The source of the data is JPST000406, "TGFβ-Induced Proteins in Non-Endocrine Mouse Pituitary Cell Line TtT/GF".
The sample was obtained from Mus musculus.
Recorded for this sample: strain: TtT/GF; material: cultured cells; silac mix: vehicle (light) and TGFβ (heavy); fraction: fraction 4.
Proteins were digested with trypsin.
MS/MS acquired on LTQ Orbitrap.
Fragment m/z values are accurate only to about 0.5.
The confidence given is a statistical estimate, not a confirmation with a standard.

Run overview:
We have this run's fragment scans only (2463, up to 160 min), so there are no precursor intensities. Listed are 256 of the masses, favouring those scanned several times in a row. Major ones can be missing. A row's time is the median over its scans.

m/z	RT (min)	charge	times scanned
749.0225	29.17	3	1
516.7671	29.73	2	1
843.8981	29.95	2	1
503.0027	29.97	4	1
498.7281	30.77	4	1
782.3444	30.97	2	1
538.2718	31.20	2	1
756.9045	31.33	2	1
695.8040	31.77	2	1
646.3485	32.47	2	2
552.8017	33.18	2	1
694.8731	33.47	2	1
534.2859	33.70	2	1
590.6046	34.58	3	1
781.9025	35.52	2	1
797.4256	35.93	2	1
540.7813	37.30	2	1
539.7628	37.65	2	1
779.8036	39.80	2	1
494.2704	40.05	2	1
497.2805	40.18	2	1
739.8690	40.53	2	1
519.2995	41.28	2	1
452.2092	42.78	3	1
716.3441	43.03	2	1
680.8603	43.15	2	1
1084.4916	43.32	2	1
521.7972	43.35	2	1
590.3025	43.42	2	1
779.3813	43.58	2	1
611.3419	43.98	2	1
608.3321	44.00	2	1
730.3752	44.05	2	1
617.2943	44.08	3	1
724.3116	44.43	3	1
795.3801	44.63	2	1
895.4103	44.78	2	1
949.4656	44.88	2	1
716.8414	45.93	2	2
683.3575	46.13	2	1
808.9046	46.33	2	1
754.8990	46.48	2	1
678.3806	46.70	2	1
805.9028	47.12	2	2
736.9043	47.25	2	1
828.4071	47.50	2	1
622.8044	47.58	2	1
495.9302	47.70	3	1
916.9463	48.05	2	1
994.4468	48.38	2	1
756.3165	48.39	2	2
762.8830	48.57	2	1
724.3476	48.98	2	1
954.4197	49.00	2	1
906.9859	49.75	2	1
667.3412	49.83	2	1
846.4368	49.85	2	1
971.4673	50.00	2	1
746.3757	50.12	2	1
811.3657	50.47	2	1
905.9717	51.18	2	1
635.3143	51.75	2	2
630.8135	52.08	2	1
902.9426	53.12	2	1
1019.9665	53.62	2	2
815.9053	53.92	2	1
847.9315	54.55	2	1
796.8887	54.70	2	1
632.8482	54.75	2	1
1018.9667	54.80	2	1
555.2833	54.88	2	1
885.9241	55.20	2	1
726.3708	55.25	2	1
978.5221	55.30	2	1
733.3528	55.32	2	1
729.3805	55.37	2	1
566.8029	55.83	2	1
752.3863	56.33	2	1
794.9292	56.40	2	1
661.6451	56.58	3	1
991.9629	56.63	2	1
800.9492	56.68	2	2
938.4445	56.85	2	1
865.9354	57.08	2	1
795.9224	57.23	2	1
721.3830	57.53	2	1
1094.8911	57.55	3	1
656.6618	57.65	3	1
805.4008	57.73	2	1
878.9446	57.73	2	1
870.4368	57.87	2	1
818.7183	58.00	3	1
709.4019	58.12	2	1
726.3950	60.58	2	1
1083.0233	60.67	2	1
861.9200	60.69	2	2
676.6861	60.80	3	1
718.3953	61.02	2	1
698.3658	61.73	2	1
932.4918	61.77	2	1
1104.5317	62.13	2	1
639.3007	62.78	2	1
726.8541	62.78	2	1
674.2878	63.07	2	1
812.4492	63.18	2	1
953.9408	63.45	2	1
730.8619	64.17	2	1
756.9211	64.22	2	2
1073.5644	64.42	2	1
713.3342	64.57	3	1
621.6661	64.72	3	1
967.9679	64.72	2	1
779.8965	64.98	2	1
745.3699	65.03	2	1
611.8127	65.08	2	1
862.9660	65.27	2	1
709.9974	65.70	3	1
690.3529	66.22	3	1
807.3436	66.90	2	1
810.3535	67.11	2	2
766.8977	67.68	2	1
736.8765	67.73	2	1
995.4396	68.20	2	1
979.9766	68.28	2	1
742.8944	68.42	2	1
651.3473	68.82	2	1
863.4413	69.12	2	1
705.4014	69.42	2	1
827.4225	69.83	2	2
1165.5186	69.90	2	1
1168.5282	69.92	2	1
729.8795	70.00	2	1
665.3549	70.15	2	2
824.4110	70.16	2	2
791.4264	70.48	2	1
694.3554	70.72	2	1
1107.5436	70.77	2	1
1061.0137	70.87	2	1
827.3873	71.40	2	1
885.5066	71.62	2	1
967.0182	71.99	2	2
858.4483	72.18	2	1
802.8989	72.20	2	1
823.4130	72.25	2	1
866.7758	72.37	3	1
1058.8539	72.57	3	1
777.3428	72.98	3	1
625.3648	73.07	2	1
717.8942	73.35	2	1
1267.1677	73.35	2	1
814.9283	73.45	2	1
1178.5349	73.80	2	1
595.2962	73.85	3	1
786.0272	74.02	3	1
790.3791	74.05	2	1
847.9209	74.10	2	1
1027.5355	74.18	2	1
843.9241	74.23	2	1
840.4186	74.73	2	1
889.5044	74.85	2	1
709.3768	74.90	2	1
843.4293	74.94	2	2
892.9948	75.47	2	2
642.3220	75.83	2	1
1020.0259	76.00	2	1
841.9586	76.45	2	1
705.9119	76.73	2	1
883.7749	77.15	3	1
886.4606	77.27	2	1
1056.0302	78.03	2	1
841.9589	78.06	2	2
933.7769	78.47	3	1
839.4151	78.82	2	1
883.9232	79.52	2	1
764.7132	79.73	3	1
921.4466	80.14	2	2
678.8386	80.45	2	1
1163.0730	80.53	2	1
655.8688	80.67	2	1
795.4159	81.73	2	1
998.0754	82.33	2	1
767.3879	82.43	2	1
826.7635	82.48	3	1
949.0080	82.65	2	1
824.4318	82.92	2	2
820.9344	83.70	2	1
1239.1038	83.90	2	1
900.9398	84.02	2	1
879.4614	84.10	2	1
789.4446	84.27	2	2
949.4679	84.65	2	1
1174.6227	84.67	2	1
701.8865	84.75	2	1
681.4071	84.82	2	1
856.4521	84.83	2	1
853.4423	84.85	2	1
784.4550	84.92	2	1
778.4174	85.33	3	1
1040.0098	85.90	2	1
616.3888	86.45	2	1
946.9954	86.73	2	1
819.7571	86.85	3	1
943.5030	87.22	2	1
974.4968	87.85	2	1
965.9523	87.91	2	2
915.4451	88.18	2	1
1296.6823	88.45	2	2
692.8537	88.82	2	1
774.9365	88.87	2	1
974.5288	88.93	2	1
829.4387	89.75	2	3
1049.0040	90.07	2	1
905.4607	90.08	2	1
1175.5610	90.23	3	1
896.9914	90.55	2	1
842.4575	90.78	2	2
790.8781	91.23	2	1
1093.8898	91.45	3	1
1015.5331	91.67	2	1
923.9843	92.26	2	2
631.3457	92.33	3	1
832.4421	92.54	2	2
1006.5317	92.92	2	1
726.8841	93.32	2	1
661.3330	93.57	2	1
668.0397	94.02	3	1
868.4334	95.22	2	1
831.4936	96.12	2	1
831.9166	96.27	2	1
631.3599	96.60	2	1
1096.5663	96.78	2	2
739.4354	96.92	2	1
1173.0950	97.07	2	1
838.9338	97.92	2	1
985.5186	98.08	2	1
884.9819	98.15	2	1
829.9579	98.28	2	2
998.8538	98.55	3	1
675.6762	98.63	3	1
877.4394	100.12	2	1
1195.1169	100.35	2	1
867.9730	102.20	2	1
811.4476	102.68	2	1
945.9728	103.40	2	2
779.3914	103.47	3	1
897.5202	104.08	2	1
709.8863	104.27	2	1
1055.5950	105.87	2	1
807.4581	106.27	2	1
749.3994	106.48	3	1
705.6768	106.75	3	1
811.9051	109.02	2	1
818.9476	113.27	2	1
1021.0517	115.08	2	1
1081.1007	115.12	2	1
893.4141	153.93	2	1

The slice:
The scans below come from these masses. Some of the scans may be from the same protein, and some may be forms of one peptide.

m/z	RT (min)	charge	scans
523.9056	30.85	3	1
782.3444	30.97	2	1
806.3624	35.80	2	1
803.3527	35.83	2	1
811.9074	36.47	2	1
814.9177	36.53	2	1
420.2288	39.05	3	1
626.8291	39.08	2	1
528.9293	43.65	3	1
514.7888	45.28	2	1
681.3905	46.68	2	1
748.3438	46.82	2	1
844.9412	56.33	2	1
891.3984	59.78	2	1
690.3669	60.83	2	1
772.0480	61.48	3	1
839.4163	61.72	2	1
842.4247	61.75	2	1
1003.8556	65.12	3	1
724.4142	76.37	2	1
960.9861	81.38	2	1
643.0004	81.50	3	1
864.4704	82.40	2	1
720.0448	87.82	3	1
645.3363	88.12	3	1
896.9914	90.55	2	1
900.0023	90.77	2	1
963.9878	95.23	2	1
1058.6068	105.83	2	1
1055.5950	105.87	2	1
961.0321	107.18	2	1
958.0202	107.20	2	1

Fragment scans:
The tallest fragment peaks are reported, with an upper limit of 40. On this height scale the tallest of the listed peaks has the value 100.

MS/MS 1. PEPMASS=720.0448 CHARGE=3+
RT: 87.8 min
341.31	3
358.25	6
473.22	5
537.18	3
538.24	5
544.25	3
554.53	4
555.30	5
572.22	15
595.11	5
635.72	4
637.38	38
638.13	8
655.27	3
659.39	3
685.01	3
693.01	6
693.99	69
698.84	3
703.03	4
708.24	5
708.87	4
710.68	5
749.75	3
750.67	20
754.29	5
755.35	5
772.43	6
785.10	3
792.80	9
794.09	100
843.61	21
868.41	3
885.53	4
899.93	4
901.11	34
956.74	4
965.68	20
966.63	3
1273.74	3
Interpreted peaks: {"y11": 1273.74, "y11 2+": 637.38, "y12 2+": 693.99, "y13 2+": 750.67, "y14 2+": 794.09, "y15 2+": 843.61, "y16 2+": 901.11, "y17 2+": 965.68, "b3": 358.25, "b4": 473.22, "b5": 572.22, "b6": 659.39, "b7": 772.43, "b8": 885.53, "y12-H2O 2+": 685.01, "y14-H2O 2+": 785.10, "b5-NH3": 555.30, "b8-NH3": 868.41, "a5": 544.25}
Likeliest peptide: NNEDVSIIPPLFTVSVDHR[Label:13C(6)] (high, 90%)
Protein: Translocon-associated protein subunit delta (Ssr4, Q62186)

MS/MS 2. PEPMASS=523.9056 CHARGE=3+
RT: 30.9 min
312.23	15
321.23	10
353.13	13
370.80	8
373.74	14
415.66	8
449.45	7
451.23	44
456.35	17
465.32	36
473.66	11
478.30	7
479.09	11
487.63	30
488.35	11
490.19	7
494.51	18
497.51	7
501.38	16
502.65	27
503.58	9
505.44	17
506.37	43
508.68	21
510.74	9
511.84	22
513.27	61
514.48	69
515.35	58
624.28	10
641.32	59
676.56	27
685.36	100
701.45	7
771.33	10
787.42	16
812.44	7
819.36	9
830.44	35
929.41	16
Interpreted peaks: {"y3": 353.13, "y4": 513.27, "y5": 641.32, "y5 2+": 321.23, "y6 2+": 370.80, "y11 2+": 685.36, "b4": 501.38, "b6": 701.45, "b7": 830.44, "b7 2+": 415.66, "b8": 929.41, "b8 2+": 465.32, "y5-NH3": 624.28, "y11-H2O 2+": 676.56, "b7-H2O": 812.44, "b8-H2O 2+": 456.35}
Likeliest peptide: TVYHAEEVQC[Carbamidomethyl]DGR[Label:13C(6)] (very high, 99%)
Protein: Cysteine and glycine-rich protein 2 (Csrp2, P97314)

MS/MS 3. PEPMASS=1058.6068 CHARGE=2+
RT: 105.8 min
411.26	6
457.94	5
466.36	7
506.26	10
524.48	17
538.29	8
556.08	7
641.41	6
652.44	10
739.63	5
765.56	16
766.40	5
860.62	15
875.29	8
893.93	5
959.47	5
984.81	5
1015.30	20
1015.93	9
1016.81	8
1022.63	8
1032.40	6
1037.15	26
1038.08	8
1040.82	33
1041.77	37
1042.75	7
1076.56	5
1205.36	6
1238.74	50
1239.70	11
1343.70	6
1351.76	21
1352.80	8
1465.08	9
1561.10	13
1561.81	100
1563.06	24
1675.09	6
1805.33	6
Interpreted peaks: {"y3": 411.26, "y4": 524.48, "y8": 1022.63, "y10": 1238.74, "y13": 1561.81, "y14": 1675.09, "y4-H2O": 506.26, "b6-NH3": 538.29, "b9-H2O": 860.62, "b11-H2O": 1076.56, "y5 or b7": 652.44, "y6 or b8": 765.56, "y11 or b13": 1351.76, "y12 or b14": 1465.08, "y10 M+1": 1239.70}
Likeliest peptide: LLGASLPLLSEEQLQLVMR[Label:13C(6)] (very high, 99%)
Protein: Myb-binding protein 1A (Mybbp1a, Q7TPV4)

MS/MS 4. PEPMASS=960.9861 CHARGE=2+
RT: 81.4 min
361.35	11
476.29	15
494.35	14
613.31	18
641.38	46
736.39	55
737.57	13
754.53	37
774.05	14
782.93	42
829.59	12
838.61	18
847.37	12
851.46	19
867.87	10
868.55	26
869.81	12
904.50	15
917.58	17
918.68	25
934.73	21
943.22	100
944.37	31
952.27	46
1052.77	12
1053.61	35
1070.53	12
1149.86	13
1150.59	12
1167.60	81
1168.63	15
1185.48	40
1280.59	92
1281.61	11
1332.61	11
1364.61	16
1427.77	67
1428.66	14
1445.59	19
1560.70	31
Interpreted peaks: {"y3": 361.35, "y6": 736.39, "y9": 1053.61, "y10": 1167.60, "y11": 1280.59, "y12": 1427.77, "y13 2+": 782.93, "y14 2+": 847.37, "y15 2+": 904.50, "b4": 494.35, "b5": 641.38, "b6": 754.53, "b7": 868.55, "b9": 1070.53, "b10": 1185.48, "b11": 1332.61, "b12": 1445.59, "b13": 1560.70, "y10-NH3": 1150.59, "y13-H2O 2+": 774.05, "y14-H2O 2+": 838.61, "a5": 613.31, "y4 or b4-H2O": 476.29, "y7 or b7-NH3": 851.46, "precursor-H2O 2+": 952.27, "y6 M+1": 737.57, "y11 M+1": 1281.61}
Likeliest peptide: LNEHFLNTTDFLDTIK (very high, 99%)
Protein: Isocitrate dehydrogenase [NADP], mitochondrial (Idh2, P54071)

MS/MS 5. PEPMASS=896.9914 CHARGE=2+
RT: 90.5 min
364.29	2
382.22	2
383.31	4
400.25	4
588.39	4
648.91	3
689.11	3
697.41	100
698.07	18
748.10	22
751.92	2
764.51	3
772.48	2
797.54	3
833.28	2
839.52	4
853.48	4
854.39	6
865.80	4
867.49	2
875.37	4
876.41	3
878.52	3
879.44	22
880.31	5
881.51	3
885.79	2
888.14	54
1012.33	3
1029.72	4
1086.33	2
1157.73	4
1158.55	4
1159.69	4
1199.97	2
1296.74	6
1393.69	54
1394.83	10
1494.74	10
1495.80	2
Interpreted peaks: {"y5": 588.39, "y7": 772.48, "y9": 1029.72, "y12": 1296.74, "y12 2+": 648.91, "y13": 1393.69, "y13 2+": 697.41, "y14": 1494.74, "y14 2+": 748.10, "y15 2+": 797.54, "y16 2+": 833.28, "b4": 400.25, "b8": 764.51, "b4-H2O": 382.22, "b4-NH3": 383.31, "b9-NH3": 875.37, "precursor-H2O 2+": 888.14, "b9-NH3 M+1": 876.41, "y13 M+1": 1394.83, "y14 M+1": 1495.80}
Likeliest peptide: QAVTPPGLQEAINDLVK (very high, 99%)
Protein: Phosphoacetylglucosamine mutase (Pgm3, Q9CYR6)

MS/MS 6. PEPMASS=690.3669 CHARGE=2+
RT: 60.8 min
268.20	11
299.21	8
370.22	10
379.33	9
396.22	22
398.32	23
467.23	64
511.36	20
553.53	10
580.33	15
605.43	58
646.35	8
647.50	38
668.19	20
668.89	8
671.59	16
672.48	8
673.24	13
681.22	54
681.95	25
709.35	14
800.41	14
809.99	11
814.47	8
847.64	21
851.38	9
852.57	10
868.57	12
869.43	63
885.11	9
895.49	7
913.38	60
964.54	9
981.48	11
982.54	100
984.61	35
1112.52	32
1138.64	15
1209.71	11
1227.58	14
Interpreted peaks: {"y2": 268.20, "y3": 396.22, "y4": 467.23, "y5": 580.33, "y6": 709.35, "y7": 869.43, "y8": 982.54, "y10": 1138.64, "y11": 1209.71, "y11 2+": 605.43, "b4": 299.21, "b5": 398.32, "b6": 511.36, "b8": 800.41, "b9": 913.38, "b10": 984.61, "b11": 1112.52, "b12": 1227.58, "y7-H2O": 851.38, "y8-H2O": 964.54, "b9-H2O": 895.49, "a5": 370.22, "precursor-H2O 2+": 681.22}
Likeliest peptide: VAAGVLC[Carbamidomethyl]ELAQDK[Label:13C(6)] (very high, 99%)
Protein: Catenin beta-1 (Ctnnb1, Q02248) (or a close relative)

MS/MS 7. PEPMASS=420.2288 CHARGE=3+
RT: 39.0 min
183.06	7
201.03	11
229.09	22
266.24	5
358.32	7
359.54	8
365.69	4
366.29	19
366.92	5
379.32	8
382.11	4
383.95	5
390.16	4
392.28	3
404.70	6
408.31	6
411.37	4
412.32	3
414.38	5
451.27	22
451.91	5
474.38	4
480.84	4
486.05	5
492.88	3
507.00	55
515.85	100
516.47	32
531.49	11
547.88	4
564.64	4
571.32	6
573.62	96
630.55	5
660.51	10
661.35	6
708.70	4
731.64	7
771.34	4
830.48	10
Interpreted peaks: {"y5": 531.49, "y6": 660.51, "y7": 731.64, "y7 2+": 366.29, "y8": 830.48, "y9 2+": 451.27, "y10 2+": 515.85, "y11 2+": 573.62, "b2": 229.09, "b3": 358.32, "y10-H2O 2+": 507.00, "b4-H2O": 411.37}
Likeliest peptide: LDEAVAEAHLGK[Label:13C(6)] (very high, 99%)
Protein: Adenosylhomocysteinase (Ahcy, P50247)

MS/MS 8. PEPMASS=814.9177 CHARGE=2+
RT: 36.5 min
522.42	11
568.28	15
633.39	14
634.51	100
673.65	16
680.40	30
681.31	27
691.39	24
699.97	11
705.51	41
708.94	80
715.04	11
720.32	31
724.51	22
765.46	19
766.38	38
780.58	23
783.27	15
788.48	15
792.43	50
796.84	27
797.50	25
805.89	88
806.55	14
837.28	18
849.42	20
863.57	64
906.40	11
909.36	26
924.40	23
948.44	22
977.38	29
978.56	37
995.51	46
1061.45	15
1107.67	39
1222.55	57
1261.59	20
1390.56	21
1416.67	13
Interpreted peaks: {"y6": 634.51, "y7": 705.51, "y8": 792.43, "y9": 863.57, "y10": 978.56, "y11": 1107.67, "y12": 1222.55, "y13 2+": 680.40, "y14": 1416.67, "y14 2+": 708.94, "y15 2+": 765.46, "b5": 522.42, "b7": 766.38, "b8": 837.28, "b9": 924.40, "b10": 995.51, "y14-H2O 2+": 699.97, "b6-H2O": 633.39, "b9-H2O": 906.40, "b10-H2O": 977.38, "precursor-H2O 2+": 805.89}
Likeliest peptide: VIGHDEDASAPTGVVR[Label:13C(6)] (very high, 99%)
Protein: Immunity-related GTPase family M protein 1 (Irgm1, Q60766)

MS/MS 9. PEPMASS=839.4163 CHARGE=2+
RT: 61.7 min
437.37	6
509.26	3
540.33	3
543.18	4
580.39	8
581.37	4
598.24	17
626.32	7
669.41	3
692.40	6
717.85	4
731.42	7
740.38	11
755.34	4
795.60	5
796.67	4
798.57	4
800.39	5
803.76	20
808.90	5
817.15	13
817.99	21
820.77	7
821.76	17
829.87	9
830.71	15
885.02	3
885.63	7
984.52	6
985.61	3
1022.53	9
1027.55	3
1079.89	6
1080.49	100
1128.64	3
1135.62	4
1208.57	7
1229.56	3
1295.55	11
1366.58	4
Interpreted peaks: {"y5": 626.32, "y6": 755.34, "y9": 1080.49, "y10": 1208.57, "y11": 1295.55, "y12": 1366.58, "y13 2+": 740.38, "b6": 598.24, "b6-H2O": 580.39, "precursor-H2O 2+": 830.71}
Likeliest peptide: VVLASQPDLEC[Carbamidomethyl]GFSR (very high, 99%)
Protein: Cleavage and polyadenylation specificity factor subunit 2 (Cpsf2, O35218)

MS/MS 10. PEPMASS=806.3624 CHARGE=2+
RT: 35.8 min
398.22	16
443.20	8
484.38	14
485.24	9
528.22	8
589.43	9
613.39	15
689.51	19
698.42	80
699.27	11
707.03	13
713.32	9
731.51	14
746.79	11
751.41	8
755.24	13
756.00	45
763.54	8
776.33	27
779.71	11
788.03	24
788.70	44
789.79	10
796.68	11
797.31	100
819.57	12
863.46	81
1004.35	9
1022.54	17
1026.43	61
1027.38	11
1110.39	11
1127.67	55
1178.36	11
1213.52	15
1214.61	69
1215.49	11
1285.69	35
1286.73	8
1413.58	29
Interpreted peaks: {"y4": 484.38, "y5": 613.39, "y6": 776.33, "y7": 863.46, "y8": 1026.43, "y9": 1127.67, "y10": 1214.61, "y11": 1285.69, "y13 2+": 756.00, "b4": 398.22, "y12-H2O 2+": 698.42, "b7-H2O": 731.51, "b8-NH3": 819.57, "y12 or b13-H2O": 1413.58, "precursor-H2O 2+": 797.31, "y8 M+1": 1027.38, "y10 M+1": 1215.49, "y11 M+1": 1286.73}
Likeliest peptide: TPQASTYSYETSDR[Label:13C(6)] (very high, 99%)
Protein: Microtubule-associated protein 1B (Map1b, P14873)

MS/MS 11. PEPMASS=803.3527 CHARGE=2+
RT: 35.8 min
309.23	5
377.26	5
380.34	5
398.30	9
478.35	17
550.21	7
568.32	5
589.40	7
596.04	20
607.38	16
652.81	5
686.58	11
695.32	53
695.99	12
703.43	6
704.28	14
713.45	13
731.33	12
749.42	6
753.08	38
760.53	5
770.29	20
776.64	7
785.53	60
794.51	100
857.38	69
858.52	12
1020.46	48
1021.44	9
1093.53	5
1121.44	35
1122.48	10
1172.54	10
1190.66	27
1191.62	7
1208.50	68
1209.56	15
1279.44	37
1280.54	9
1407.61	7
Against scan 10, the neutral mass is about 6.02 Da lighter. Recurring here: scan 10's b4. Moved by the same mass: that scan's y4 to 478.35, y5 to 607.38, y6 to 770.29, y7 to 857.38, y8 to 1020.46.
Interpreted peaks: {"y3": 377.26, "y4": 478.35, "y5": 607.38, "y6": 770.29, "y7": 857.38, "y8": 1020.46, "y9": 1121.44, "y10": 1208.50, "y11": 1279.44, "y12": 1407.61, "y12 2+": 704.28, "y13 2+": 753.08, "b4": 398.30, "b7": 749.42, "y5-H2O": 589.40, "y10-H2O 2+": 596.04, "y12-H2O 2+": 695.32, "b3-H2O": 309.23, "b4-H2O": 380.34, "b6-H2O": 568.32, "b7-H2O": 731.33, "precursor-H2O 2+": 794.51, "y7 M+1": 858.52, "y8 M+1": 1021.44, "y9 M+1": 1122.48, "y10 M+1": 1209.56, "y11 M+1": 1280.54}
Likeliest peptide: TPQASTYSYETSDR (very high, 99%)
Protein: Microtubule-associated protein 1B (Map1b, P14873)

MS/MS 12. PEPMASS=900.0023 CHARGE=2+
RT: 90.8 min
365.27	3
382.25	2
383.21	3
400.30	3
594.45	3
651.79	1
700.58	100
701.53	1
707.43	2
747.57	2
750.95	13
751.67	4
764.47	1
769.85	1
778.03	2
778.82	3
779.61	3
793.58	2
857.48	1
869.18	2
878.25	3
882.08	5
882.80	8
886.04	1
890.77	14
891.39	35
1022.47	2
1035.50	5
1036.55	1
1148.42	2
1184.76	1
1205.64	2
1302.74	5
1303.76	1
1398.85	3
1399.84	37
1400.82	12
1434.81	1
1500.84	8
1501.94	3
Relative to scan 5, this peptide measures about 6.02 Da heavier. Shared peaks include that scan's b4 and b8. Moved by the same mass, divided by the ion's charge: scan 5's y9 to 1035.50, y13 to 1399.84, y13 2+ to 700.58, y14 to 1500.84, y14 2+ to 750.95.
Interpreted peaks: {"y3": 365.27, "y6": 707.43, "y9": 1035.50, "y13": 1399.84, "y13 2+": 700.58, "y14": 1500.84, "y14 2+": 750.95, "b4": 400.30, "b8": 764.47, "b14": 1434.81, "b4-H2O": 382.25, "b4-NH3": 383.21, "precursor-H2O 2+": 891.39, "y9 M+1": 1036.55, "y13 M+1": 1400.82, "y14 M+1": 1501.94}
Likeliest peptide: QAVTPPGLQEAINDLVK[Label:13C(6)] (very high, 99%)
Protein: Phosphoacetylglucosamine mutase (Pgm3, Q9CYR6)

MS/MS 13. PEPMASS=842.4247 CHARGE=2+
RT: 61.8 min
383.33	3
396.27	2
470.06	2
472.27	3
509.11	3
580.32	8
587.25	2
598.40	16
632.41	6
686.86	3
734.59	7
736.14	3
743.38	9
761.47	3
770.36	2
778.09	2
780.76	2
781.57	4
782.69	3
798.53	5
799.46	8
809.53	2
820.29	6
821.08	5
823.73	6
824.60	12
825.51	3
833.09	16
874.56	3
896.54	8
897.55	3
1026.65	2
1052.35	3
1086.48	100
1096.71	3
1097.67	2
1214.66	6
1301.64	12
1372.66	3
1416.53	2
Against scan 9, the neutral mass is about 6.02 Da heavier. Recurring here: scan 9's b6. Moved by the same mass: scan 9's y5 to 632.41, y6 to 761.47, y9 to 1086.48, y10 to 1214.66, y11 to 1301.64.
Interpreted peaks: {"y4": 472.27, "y5": 632.41, "y6": 761.47, "y7": 874.56, "y9": 1086.48, "y10": 1214.66, "y11": 1301.64, "y12": 1372.66, "y12 2+": 686.86, "b4": 383.33, "b6": 598.40, "b13": 1416.53, "b6-H2O": 580.32, "y6-H2O or y13 2+": 743.38, "precursor-H2O 2+": 833.09}
Likeliest peptide: VVLASQPDLEC[Carbamidomethyl]GFSR[Label:13C(6)] (very high, 99%)
Protein: Cleavage and polyadenylation specificity factor subunit 2 (Cpsf2, O35218)

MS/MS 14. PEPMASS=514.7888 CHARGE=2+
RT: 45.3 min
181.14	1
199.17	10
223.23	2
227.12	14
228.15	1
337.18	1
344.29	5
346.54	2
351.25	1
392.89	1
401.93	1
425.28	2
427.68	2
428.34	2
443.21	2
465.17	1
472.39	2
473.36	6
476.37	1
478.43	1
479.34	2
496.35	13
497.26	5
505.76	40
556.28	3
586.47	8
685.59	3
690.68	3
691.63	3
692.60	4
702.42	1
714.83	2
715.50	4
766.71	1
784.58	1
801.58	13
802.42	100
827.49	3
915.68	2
Interpreted peaks: {"y2": 344.29, "y3": 473.36, "y4": 586.47, "y5": 715.50, "y6": 802.42, "b2": 227.12, "b4": 443.21, "b5": 556.28, "b6": 685.59, "a2": 199.17, "precursor-H2O 2+": 505.76}
Likeliest peptide: LISEIEYR[Label:13C(6)] (very high, 99%)
Protein: Palladin (Palld, Q9ET54)

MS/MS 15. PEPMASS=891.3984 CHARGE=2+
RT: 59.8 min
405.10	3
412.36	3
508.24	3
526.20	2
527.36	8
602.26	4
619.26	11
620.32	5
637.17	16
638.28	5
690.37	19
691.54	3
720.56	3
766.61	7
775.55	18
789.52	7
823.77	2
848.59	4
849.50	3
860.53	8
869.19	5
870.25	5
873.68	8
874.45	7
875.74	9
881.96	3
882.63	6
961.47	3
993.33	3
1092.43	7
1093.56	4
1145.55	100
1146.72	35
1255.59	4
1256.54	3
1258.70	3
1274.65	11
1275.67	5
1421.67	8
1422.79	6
Interpreted peaks: {"y3": 412.36, "y4": 527.36, "y5": 690.37, "y6": 789.52, "y7": 860.53, "y8": 961.47, "y10": 1145.55, "y11": 1274.65, "y12": 1421.67, "y13 2+": 775.55, "b4": 508.24, "b5": 637.17, "b9": 993.33, "b10": 1092.43, "b11": 1255.59, "b5-H2O": 619.26, "precursor-H2O 2+": 882.63, "b5 M+1": 638.28, "y5 M+1": 691.54, "b10 M+1": 1093.56, "y10 M+1": 1146.72, "y11 M+1": 1275.67, "y12 M+1": 1422.79}
Likeliest peptide: TMQFEPSTAVYDAC[Carbamidomethyl]R[Label:13C(6)] (very high, 99%)
Protein: Talin-2 (Tln2, Q71LX4)

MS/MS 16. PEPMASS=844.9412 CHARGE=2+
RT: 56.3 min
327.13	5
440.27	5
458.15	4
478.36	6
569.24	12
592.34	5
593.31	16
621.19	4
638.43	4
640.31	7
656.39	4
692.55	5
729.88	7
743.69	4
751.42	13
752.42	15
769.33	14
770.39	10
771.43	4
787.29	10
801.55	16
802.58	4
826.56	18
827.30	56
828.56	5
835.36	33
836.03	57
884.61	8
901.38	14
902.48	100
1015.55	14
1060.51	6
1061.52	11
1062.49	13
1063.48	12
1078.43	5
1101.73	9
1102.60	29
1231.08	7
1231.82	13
Interpreted peaks: {"y4": 478.36, "y5": 593.31, "y8": 902.48, "y9": 1015.55, "y10": 1102.60, "y11": 1231.82, "y13 2+": 729.88, "b4": 458.15, "b7": 787.29, "b3-H2O": 327.13, "b4-H2O": 440.27, "b5-H2O": 569.24, "b6-H2O": 656.39, "b7-H2O": 769.33, "b10-H2O": 1078.43, "b8 or y8-H2O": 884.61, "precursor-H2O 2+": 836.03}
Likeliest peptide: ETNLESLPLVDTHSK[Label:13C(6)] (very high, 99%)
Protein: Vimentin (Vim, P20152)

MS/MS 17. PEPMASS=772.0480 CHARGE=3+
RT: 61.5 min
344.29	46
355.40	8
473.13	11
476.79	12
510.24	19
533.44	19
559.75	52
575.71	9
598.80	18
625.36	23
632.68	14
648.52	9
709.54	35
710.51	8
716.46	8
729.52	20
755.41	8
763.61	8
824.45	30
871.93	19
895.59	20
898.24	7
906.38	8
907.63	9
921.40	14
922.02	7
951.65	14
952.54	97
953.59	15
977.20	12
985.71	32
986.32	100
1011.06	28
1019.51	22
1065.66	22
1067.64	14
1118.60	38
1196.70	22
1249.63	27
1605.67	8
Interpreted peaks: {"y2": 344.29, "y5": 709.54, "y5 2+": 355.40, "y6": 824.45, "y7": 895.59, "y8": 952.54, "y8 2+": 476.79, "y9": 1065.66, "y9 2+": 533.44, "y10": 1196.70, "y10 2+": 598.80, "y15 2+": 898.24, "y17 2+": 1011.06, "b7": 906.38, "b8": 1019.51, "b8 2+": 510.24, "b9": 1118.60, "b9 2+": 559.75, "b10": 1249.63, "b10 2+": 625.36, "b14": 1605.67, "b15 2+": 871.93, "b16 2+": 921.40, "b17 2+": 986.32, "b18 2+": 1067.64, "b17-H2O 2+": 977.20, "y11 2+ or b5": 648.52, "y8 M+1": 953.59}
Likeliest peptide: MR[Label:13C(6)]PEQEELVMLGADHVEYR[Label:13C(6)] (very high, 99%)
Protein: Protein-tyrosine sulfotransferase 2 (Tpst2, O88856)

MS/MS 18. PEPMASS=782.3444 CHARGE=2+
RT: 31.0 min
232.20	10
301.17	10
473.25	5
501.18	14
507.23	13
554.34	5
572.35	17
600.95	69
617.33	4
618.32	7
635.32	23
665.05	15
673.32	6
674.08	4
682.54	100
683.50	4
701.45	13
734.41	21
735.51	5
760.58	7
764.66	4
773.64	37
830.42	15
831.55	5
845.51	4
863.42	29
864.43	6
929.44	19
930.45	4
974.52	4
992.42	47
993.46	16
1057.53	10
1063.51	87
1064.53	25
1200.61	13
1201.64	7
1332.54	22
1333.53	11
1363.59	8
Against scan 2, the neutral mass is about 6.02 Da lighter. Recurring here: that scan's b4, b6, b7 and b8. Moved by the same mass, divided by the ion's charge: scan 2's y4 to 507.23, y5 to 635.32, y11 2+ to 682.54.
Interpreted peaks: {"y2": 232.20, "y4": 507.23, "y5": 635.32, "y6": 734.41, "y7": 863.42, "y8": 992.42, "y9": 1063.51, "y10": 1200.61, "y10 2+": 600.95, "y11": 1363.59, "y11 2+": 682.54, "b4": 501.18, "b5": 572.35, "b6": 701.45, "b7": 830.42, "b8": 929.44, "b9": 1057.53, "b11": 1332.54, "y5-H2O": 617.33, "y5-NH3": 618.32, "y7-H2O": 845.51, "y8-H2O": 974.52, "b5-H2O": 554.34, "a4": 473.25, "precursor-H2O 2+": 773.64, "y6 M+1": 735.51, "b7 M+1": 831.55, "y7 M+1": 864.43, "b8 M+1": 930.45, "y8 M+1": 993.46, "y9 M+1": 1064.53, "y10 M+1": 1201.64, "b11 M+1": 1333.53}
Likeliest peptide: TVYHAEEVQC[Carbamidomethyl]DGR (very high, 99%)
Protein: Cysteine and glycine-rich protein 2 (Csrp2, P97314)

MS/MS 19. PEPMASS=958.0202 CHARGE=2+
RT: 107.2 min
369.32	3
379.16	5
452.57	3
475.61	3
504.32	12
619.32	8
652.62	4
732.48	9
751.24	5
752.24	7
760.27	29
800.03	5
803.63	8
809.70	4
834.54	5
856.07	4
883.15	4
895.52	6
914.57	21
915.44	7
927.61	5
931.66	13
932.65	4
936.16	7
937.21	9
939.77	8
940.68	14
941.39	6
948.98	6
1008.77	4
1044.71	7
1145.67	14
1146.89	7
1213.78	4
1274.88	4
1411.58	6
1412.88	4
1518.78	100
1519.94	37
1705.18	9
Interpreted peaks: {"y4": 504.32, "y5": 619.32, "y6": 732.48, "y7": 803.63, "y8": 931.66, "y9": 1044.71, "y10": 1145.67, "y11": 1274.88, "y13": 1518.78, "y13 2+": 760.27, "y14 2+": 809.70, "y15": 1705.18, "y8-NH3": 914.57, "b4-H2O": 379.16, "a4": 369.32, "precursor-H2O 2+": 948.98, "y8-NH3 M+1": 915.44, "y8 M+1": 932.65, "y13 M+1": 1519.94}
Likeliest peptide: LPSVPFETIQALDVVMR (very high, 99%)
Protein: Protein argonaute-2 (Ago2, Q8CJG0)

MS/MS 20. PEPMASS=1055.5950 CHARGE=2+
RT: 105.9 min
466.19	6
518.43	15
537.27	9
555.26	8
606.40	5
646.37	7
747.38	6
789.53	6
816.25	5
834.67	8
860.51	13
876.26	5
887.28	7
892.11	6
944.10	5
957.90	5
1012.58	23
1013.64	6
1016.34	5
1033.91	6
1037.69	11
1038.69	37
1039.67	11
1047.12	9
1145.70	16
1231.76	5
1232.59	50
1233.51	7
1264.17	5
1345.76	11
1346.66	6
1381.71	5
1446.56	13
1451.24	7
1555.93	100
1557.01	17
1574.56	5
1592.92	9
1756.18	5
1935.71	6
Relative to scan 3, the neutral mass is about 6.02 Da lighter. Moved by the same mass: that scan's y4 to 518.43, y8 to 1016.34, y10 to 1232.59, y13 to 1555.93.
Interpreted peaks: {"y4": 518.43, "y5": 646.37, "y8": 1016.34, "y9": 1145.70, "y10": 1232.59, "y11": 1345.76, "y13": 1555.93, "y15": 1756.18, "b6": 555.26, "b15": 1592.92, "b6-H2O": 537.27, "b8-H2O": 747.38, "b9-H2O": 860.51, "y10 M+1": 1233.51, "y11 M+1": 1346.66, "y13 M+1": 1557.01}
Likeliest peptide: LLGASLPLLSEEQLQLVMR (very high, 99%)
Protein: Myb-binding protein 1A (Mybbp1a, Q7TPV4)

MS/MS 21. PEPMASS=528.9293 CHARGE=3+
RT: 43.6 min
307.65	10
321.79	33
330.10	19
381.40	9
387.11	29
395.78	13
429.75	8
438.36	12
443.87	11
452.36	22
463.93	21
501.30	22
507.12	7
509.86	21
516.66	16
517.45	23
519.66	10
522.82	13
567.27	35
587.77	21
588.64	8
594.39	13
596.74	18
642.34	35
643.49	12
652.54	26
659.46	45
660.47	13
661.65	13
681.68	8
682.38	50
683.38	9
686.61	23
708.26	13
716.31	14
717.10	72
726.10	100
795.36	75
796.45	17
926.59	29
Interpreted peaks: {"y3": 381.40, "y4": 567.27, "y5": 682.38, "y6": 795.36, "y7": 926.59, "y7 2+": 463.93, "y9 2+": 596.74, "y11 2+": 726.10, "b5": 659.46, "b5 2+": 330.10, "b6 2+": 395.78, "b7 2+": 452.36, "b8 2+": 509.86, "b11 2+": 717.10, "b5-NH3": 642.34, "b10 2+ or y10-H2O 2+": 652.54, "b5-NH3 M+1": 643.49, "b5 M+1": 660.47, "y5 M+1": 683.38, "y6 M+1": 796.45}
Likeliest peptide: K[Label:13C(6)]EEEHMIDWVEK[Label:13C(6)] (very high, 99%)
Protein: ATP synthase peripheral stalk subunit b, mitochondrial (Atp5pb, Q9CQQ7)

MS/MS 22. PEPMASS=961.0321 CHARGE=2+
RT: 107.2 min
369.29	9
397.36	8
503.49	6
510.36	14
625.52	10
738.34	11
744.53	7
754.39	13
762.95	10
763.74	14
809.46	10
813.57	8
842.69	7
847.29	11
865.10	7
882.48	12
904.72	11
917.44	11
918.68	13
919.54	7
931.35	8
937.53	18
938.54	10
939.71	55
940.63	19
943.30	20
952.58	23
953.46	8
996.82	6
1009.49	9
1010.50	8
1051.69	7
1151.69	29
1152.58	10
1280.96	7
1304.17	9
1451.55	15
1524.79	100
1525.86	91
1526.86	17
Compared with scan 19, this peptide measures about 6.02 Da heavier. Moved by the same mass: scan 19's y4 to 510.36, y5 to 625.52, y6 to 738.34, y7 to 809.46, y8 to 937.53.
Interpreted peaks: {"y4": 510.36, "y5": 625.52, "y6": 738.34, "y7": 809.46, "y8": 937.53, "y10": 1151.69, "y13": 1524.79, "y13 2+": 762.95, "y16 2+": 904.72, "b4": 397.36, "a4": 369.29, "y8 M+1": 938.54, "y10 M+1": 1152.58, "y13 M+1": 1525.86}
Likeliest peptide: LPSVPFETIQALDVVMR[Label:13C(6)] (very high, 99%)
Protein: Protein argonaute-2 (Ago2, Q8CJG0)

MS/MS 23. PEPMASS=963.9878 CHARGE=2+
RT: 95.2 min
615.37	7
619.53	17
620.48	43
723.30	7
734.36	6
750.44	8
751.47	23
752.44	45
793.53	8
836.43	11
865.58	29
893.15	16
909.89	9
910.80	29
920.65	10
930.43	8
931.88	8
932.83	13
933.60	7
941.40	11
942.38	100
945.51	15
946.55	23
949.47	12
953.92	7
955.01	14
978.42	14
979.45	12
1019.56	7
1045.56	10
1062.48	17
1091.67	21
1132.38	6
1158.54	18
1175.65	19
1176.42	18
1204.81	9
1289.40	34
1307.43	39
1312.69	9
Interpreted peaks: {"y5": 620.48, "y6": 751.47, "y11": 1312.69, "b5": 615.37, "b11": 1307.43, "y6-NH3": 734.36, "b8-H2O": 930.43, "b10-H2O": 1158.54, "precursor-H2O 2+": 955.01}
Likeliest peptide: TIDWVSFVEVMPQNQK[Label:13C(6)] (moderate, 80%)
Protein: ATP synthase peripheral stalk subunit d, mitochondrial (Atp5pd, Q9DCX2), if the peptide is right

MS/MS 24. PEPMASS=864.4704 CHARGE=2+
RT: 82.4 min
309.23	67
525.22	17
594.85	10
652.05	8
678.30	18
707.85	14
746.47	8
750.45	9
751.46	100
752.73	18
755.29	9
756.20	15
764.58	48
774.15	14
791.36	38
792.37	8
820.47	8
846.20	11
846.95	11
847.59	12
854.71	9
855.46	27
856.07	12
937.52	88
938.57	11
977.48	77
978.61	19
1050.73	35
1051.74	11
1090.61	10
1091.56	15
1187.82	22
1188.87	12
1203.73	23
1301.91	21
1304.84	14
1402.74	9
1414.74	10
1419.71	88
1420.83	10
Interpreted peaks: {"y2": 309.23, "y4": 525.22, "y6": 751.46, "y8": 937.52, "y9": 1050.73, "y10": 1187.82, "y11": 1301.91, "y12": 1414.74, "y12 2+": 707.85, "y13 2+": 764.58, "b6": 678.30, "b7": 791.36, "b9": 977.48, "b10": 1090.61, "b11": 1203.73, "b12": 1304.84, "b13": 1419.71, "b13-NH3": 1402.74, "precursor-H2O 2+": 855.46, "b7 M+1": 792.37, "y8 M+1": 938.57, "b9 M+1": 978.61, "y9 M+1": 1051.74, "y10 M+1": 1188.87, "b13 M+1": 1420.83}
Likeliest peptide: AEIINHLADLLTDQR[Label:13C(6)] (very high, 99%)
Protein: Delta-1-pyrroline-5-carboxylate synthase (Aldh18a1, Q9Z110)

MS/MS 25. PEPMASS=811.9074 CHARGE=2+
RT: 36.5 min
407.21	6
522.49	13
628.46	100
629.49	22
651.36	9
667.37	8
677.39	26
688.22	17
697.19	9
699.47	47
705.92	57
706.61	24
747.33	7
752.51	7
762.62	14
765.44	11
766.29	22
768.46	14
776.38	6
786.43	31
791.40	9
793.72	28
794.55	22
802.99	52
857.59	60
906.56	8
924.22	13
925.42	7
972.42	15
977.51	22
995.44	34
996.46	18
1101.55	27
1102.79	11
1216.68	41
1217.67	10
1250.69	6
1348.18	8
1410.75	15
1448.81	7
Relative to scan 8, the neutral mass is about 6.02 Da lighter. Shared peaks include scan 8's b5, b7, b9 and b10. Shifted by that mass: that scan's y6 to 628.46, y7 to 699.47, y8 to 786.43, y9 to 857.59, y10 to 972.42.
Interpreted peaks: {"y6": 628.46, "y7": 699.47, "y8": 786.43, "y9": 857.59, "y10": 972.42, "y11": 1101.55, "y12": 1216.68, "y13 2+": 677.39, "y14": 1410.75, "y14 2+": 705.92, "y15 2+": 762.62, "b4": 407.21, "b5": 522.49, "b6": 651.36, "b7": 766.29, "b9": 924.22, "b10": 995.44, "b13": 1250.69, "b15": 1448.81, "y8-H2O": 768.46, "b9-H2O": 906.56, "b10-H2O": 977.51, "precursor-H2O 2+": 802.99, "y6 M+1": 629.49, "b10 M+1": 996.46, "y12 M+1": 1217.67}
Likeliest peptide: VIGHDEDASAPTGVVR (very high, 99%)
Protein: Immunity-related GTPase family M protein 1 (Irgm1, Q60766)

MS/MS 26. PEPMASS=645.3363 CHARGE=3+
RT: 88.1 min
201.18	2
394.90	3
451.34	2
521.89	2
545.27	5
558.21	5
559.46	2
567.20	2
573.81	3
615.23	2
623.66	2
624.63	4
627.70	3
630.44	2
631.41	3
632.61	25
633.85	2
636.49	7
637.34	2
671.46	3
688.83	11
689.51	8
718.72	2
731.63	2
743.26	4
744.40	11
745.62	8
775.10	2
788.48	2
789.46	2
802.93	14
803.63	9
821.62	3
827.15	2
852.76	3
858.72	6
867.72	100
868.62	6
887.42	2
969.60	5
Interpreted peaks: {"y7": 788.48, "y7 2+": 394.90, "y11 2+": 632.61, "y12 2+": 688.83, "y14 2+": 802.93, "y15 2+": 867.72, "b2": 201.18, "b5": 558.21, "b6": 671.46, "b10 2+": 573.81, "y5-NH3": 545.27}
Likeliest peptide: SLEDLIFQSLPENASHK[Label:13C(6)] (high, 90%)
Protein: Arginyl-tRNA--protein transferase 1 (Ate1, Q9Z2A5)

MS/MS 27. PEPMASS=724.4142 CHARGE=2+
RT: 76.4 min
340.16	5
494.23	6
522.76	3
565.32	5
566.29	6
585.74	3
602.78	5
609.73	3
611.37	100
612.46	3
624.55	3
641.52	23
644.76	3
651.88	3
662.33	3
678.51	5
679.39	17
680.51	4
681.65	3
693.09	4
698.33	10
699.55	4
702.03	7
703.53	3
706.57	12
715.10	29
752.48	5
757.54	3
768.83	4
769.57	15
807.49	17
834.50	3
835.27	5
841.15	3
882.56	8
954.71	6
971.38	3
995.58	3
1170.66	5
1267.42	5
Interpreted peaks: {"y5": 641.52, "y6": 769.57, "y7": 882.56, "y8": 995.58, "y10 2+": 611.37, "b5": 566.29, "b6": 679.39, "b7": 807.49, "y6-NH3": 752.48, "precursor-H2O 2+": 715.10, "b6 M+1": 680.51}
Likeliest peptide: LLPELLQPYAER[Label:13C(6)] (very high, 99%)
Protein: Bifunctional coenzyme A synthase (Coasy, Q9DBL7)

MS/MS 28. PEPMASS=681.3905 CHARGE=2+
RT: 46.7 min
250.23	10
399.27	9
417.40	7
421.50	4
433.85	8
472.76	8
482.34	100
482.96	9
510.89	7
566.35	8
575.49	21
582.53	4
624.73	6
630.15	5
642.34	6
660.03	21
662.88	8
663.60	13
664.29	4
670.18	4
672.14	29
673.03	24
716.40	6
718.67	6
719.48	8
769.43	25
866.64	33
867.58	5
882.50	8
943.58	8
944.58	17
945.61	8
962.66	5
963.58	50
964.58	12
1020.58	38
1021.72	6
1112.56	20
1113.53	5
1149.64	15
Interpreted peaks: {"y2": 250.23, "y7": 769.43, "y8": 866.64, "y8 2+": 433.85, "y9": 963.58, "y9 2+": 482.34, "y10": 1020.58, "y10 2+": 510.89, "y11": 1149.64, "b4": 399.27, "b11": 1112.56, "y11-H2O 2+": 566.35, "y5 or y11 2+": 575.49, "y8 M+1": 867.58, "y9 M+1": 964.58, "y10 M+1": 1021.72, "b11 M+1": 1113.53}
Likeliest peptide: LVEGPPPPPEVPK[Label:13C(6)] (very high, 99%)
Protein: Large ribosomal subunit protein uL22m (Mrpl22, Q8BU88)

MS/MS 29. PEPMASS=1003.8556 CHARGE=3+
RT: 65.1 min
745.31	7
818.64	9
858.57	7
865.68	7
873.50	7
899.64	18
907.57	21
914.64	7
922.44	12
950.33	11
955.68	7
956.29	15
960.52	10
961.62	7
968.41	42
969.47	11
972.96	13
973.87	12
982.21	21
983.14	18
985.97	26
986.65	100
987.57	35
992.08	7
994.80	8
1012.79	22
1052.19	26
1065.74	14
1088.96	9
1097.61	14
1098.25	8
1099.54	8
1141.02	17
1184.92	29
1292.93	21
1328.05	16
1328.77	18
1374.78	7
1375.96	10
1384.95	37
Interpreted peaks: {"y8": 907.57, "y10": 1065.74, "y15 2+": 818.64, "y16 2+": 899.64, "y18 2+": 1012.79, "y20 2+": 1097.61, "y21 2+": 1141.02, "y22 2+": 1184.92, "y24 2+": 1292.93, "y26 2+": 1384.95, "b9": 873.50, "b10": 986.65, "b13": 1374.78, "b17 2+": 922.44, "b18 2+": 972.96, "b20 2+": 1052.19, "y26-H2O 2+": 1375.96, "b10 M+1": 987.57}
Likeliest peptide: IQIASESSGIPER[Label:13C(6)]PC[Carbamidomethyl]VLTGTPESIEQAK[Label:13C(6)] (very high, 99%)
Protein: Far upstream element (FUSE) binding protein 3 (Fubp3, Q3TIX6)

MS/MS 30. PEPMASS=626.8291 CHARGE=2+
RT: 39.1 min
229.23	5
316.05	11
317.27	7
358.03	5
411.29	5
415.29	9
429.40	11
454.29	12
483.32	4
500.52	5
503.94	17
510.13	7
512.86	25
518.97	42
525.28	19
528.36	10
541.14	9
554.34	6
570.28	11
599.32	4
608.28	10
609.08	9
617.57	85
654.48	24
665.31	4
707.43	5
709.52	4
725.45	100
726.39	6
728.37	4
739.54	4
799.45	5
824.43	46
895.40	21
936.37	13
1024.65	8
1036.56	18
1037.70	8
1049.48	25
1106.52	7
Relative to scan 7, this peptide measures about 6.02 Da lighter. Shared peaks include that scan's b2 and b3. Shifted by that mass, divided by the ion's charge: scan 7's y5 to 525.28, y6 to 654.48, y7 to 725.45, y8 to 824.43, y10 2+ to 512.86.
Interpreted peaks: {"y4": 454.29, "y5": 525.28, "y6": 654.48, "y7": 725.45, "y8": 824.43, "y9": 895.40, "y10": 1024.65, "y10 2+": 512.86, "y11 2+": 570.28, "b2": 229.23, "b3": 358.03, "b4": 429.40, "b5": 528.36, "b6": 599.32, "b7": 728.37, "b8": 799.45, "b9": 936.37, "b10": 1049.48, "b11": 1106.52, "y7-H2O": 707.43, "y10-H2O 2+": 503.94, "b4-H2O": 411.29, "b5-H2O": 510.13, "precursor-H2O 2+": 617.57, "y7 M+1": 726.39}
Likeliest peptide: LDEAVAEAHLGK (very high, 99%)
Protein: Adenosylhomocysteinase (Ahcy, P50247)

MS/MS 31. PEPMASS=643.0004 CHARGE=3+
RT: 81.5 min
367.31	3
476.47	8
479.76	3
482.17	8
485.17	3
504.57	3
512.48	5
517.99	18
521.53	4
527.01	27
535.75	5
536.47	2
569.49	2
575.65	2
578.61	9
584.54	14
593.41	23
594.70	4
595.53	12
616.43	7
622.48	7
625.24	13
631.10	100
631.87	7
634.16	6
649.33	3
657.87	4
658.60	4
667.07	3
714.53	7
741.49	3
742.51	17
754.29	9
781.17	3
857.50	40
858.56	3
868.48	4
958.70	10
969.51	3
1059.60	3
Compared with scan 4, this peptide measures about 6.02 Da heavier. Shared peaks include that scan's b6 and b7. Shifted by that mass: scan 4's y3 to 367.31, y6 to 742.51, y9 to 1059.60.
Interpreted peaks: {"y3": 367.31, "y4": 482.17, "y5": 595.53, "y6": 742.51, "y7": 857.50, "y8": 958.70, "y8 2+": 479.76, "y9": 1059.60, "b6": 754.29, "b7": 868.48, "b8": 969.51, "b9 2+": 535.75, "b10 2+": 593.41, "b11 2+": 667.07, "b13 2+": 781.17, "b9-H2O 2+": 527.01, "b10-H2O 2+": 584.54, "b8-H2O 2+ or b4-H2O": 476.47, "y7 M+1": 858.56}
Likeliest peptide: LNEHFLNTTDFLDTIK[Label:13C(6)] (very high, 99%)
Protein: Isocitrate dehydrogenase [NADP], mitochondrial (Idh2, P54071)

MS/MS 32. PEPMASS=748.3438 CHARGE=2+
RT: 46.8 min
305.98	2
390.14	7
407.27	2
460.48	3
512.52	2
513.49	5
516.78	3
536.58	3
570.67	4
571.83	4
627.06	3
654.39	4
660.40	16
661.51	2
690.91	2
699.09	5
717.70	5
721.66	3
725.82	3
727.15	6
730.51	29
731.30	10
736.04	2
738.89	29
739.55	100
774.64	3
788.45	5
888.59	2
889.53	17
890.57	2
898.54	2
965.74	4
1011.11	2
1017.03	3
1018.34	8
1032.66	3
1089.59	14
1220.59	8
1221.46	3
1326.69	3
Interpreted peaks: {"y6": 660.40, "y7": 788.45, "y8": 889.53, "y10": 1089.59, "y11": 1220.59, "b3": 407.27, "b3-NH3": 390.14, "b12-NH3": 1326.69, "precursor-H2O 2+": 739.55, "y6 M+1": 661.51, "y8 M+1": 890.57, "y11 M+1": 1221.46}
Likeliest peptide: QFMAETQFSSGEK[Label:13C(6)] (very high, 99%)
Protein: Caprin-1 (Caprin1, Q60865)

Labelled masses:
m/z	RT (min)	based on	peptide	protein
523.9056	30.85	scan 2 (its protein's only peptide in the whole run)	TVYHAEEVQC[Carbamidomethyl]DGR[Label:13C(6)]	Csrp2 (rests on one peptide)
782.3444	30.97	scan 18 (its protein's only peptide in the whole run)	TVYHAEEVQC[Carbamidomethyl]DGR	Csrp2 (rests on one peptide)
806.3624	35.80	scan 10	TPQASTYSYETSDR[Label:13C(6)]	Map1b
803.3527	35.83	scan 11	TPQASTYSYETSDR	Map1b
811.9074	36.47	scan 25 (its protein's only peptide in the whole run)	VIGHDEDASAPTGVVR	Irgm1 (rests on one peptide)
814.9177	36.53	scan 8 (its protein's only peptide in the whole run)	VIGHDEDASAPTGVVR[Label:13C(6)]	Irgm1 (rests on one peptide)
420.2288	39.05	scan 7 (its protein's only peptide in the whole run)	LDEAVAEAHLGK[Label:13C(6)]	Ahcy (rests on one peptide)
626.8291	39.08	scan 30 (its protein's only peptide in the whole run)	LDEAVAEAHLGK	Ahcy (rests on one peptide)
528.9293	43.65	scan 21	K[Label:13C(6)]EEEHMIDWVEK[Label:13C(6)]	Atp5pb
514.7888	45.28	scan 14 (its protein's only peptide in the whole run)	LISEIEYR[Label:13C(6)]	Palld (rests on one peptide)
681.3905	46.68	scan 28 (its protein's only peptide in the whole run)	LVEGPPPPPEVPK[Label:13C(6)]	Mrpl22 (rests on one peptide)
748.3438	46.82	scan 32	QFMAETQFSSGEK[Label:13C(6)]	Caprin1
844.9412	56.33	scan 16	ETNLESLPLVDTHSK[Label:13C(6)]	Vim
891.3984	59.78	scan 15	TMQFEPSTAVYDAC[Carbamidomethyl]R[Label:13C(6)]	Tln2
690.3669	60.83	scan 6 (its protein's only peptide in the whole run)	VAAGVLC[Carbamidomethyl]ELAQDK[Label:13C(6)]	Ctnnb1 (or a close relative) (rests on one peptide)
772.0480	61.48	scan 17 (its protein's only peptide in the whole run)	MR[Label:13C(6)]PEQEELVMLGADHVEYR[Label:13C(6)]	Tpst2 (rests on one peptide)
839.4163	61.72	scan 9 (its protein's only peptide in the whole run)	VVLASQPDLEC[Carbamidomethyl]GFSR	Cpsf2 (rests on one peptide)
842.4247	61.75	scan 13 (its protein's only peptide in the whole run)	VVLASQPDLEC[Carbamidomethyl]GFSR[Label:13C(6)]	Cpsf2 (rests on one peptide)
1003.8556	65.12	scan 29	IQIASESSGIPER[Label:13C(6)]PC[Carbamidomethyl]VLTGTPESIEQAK[Label:13C(6)]	Fubp3
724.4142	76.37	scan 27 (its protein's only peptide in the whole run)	LLPELLQPYAER[Label:13C(6)]	Coasy (rests on one peptide)
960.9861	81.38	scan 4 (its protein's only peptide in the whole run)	LNEHFLNTTDFLDTIK	Idh2 (rests on one peptide)
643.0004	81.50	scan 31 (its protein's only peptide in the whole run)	LNEHFLNTTDFLDTIK[Label:13C(6)]	Idh2 (rests on one peptide)
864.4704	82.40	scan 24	AEIINHLADLLTDQR[Label:13C(6)]	Aldh18a1
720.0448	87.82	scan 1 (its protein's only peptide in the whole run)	NNEDVSIIPPLFTVSVDHR[Label:13C(6)]	Ssr4 (rests on one peptide)
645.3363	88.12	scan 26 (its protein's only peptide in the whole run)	SLEDLIFQSLPENASHK[Label:13C(6)]	Ate1 (rests on one peptide)
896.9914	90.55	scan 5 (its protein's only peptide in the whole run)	QAVTPPGLQEAINDLVK	Pgm3 (rests on one peptide)
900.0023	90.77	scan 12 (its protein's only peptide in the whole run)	QAVTPPGLQEAINDLVK[Label:13C(6)]	Pgm3 (rests on one peptide)
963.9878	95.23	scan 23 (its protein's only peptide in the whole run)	TIDWVSFVEVMPQNQK[Label:13C(6)] (uncertain)	Atp5pd, if the peptide is right (rests on one peptide)
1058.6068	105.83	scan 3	LLGASLPLLSEEQLQLVMR[Label:13C(6)]	Mybbp1a
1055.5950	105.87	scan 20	LLGASLPLLSEEQLQLVMR	Mybbp1a
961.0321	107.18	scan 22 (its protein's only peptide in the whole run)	LPSVPFETIQALDVVMR[Label:13C(6)]	Ago2 (rests on one peptide)
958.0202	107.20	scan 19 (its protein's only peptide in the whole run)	LPSVPFETIQALDVVMR	Ago2 (rests on one peptide)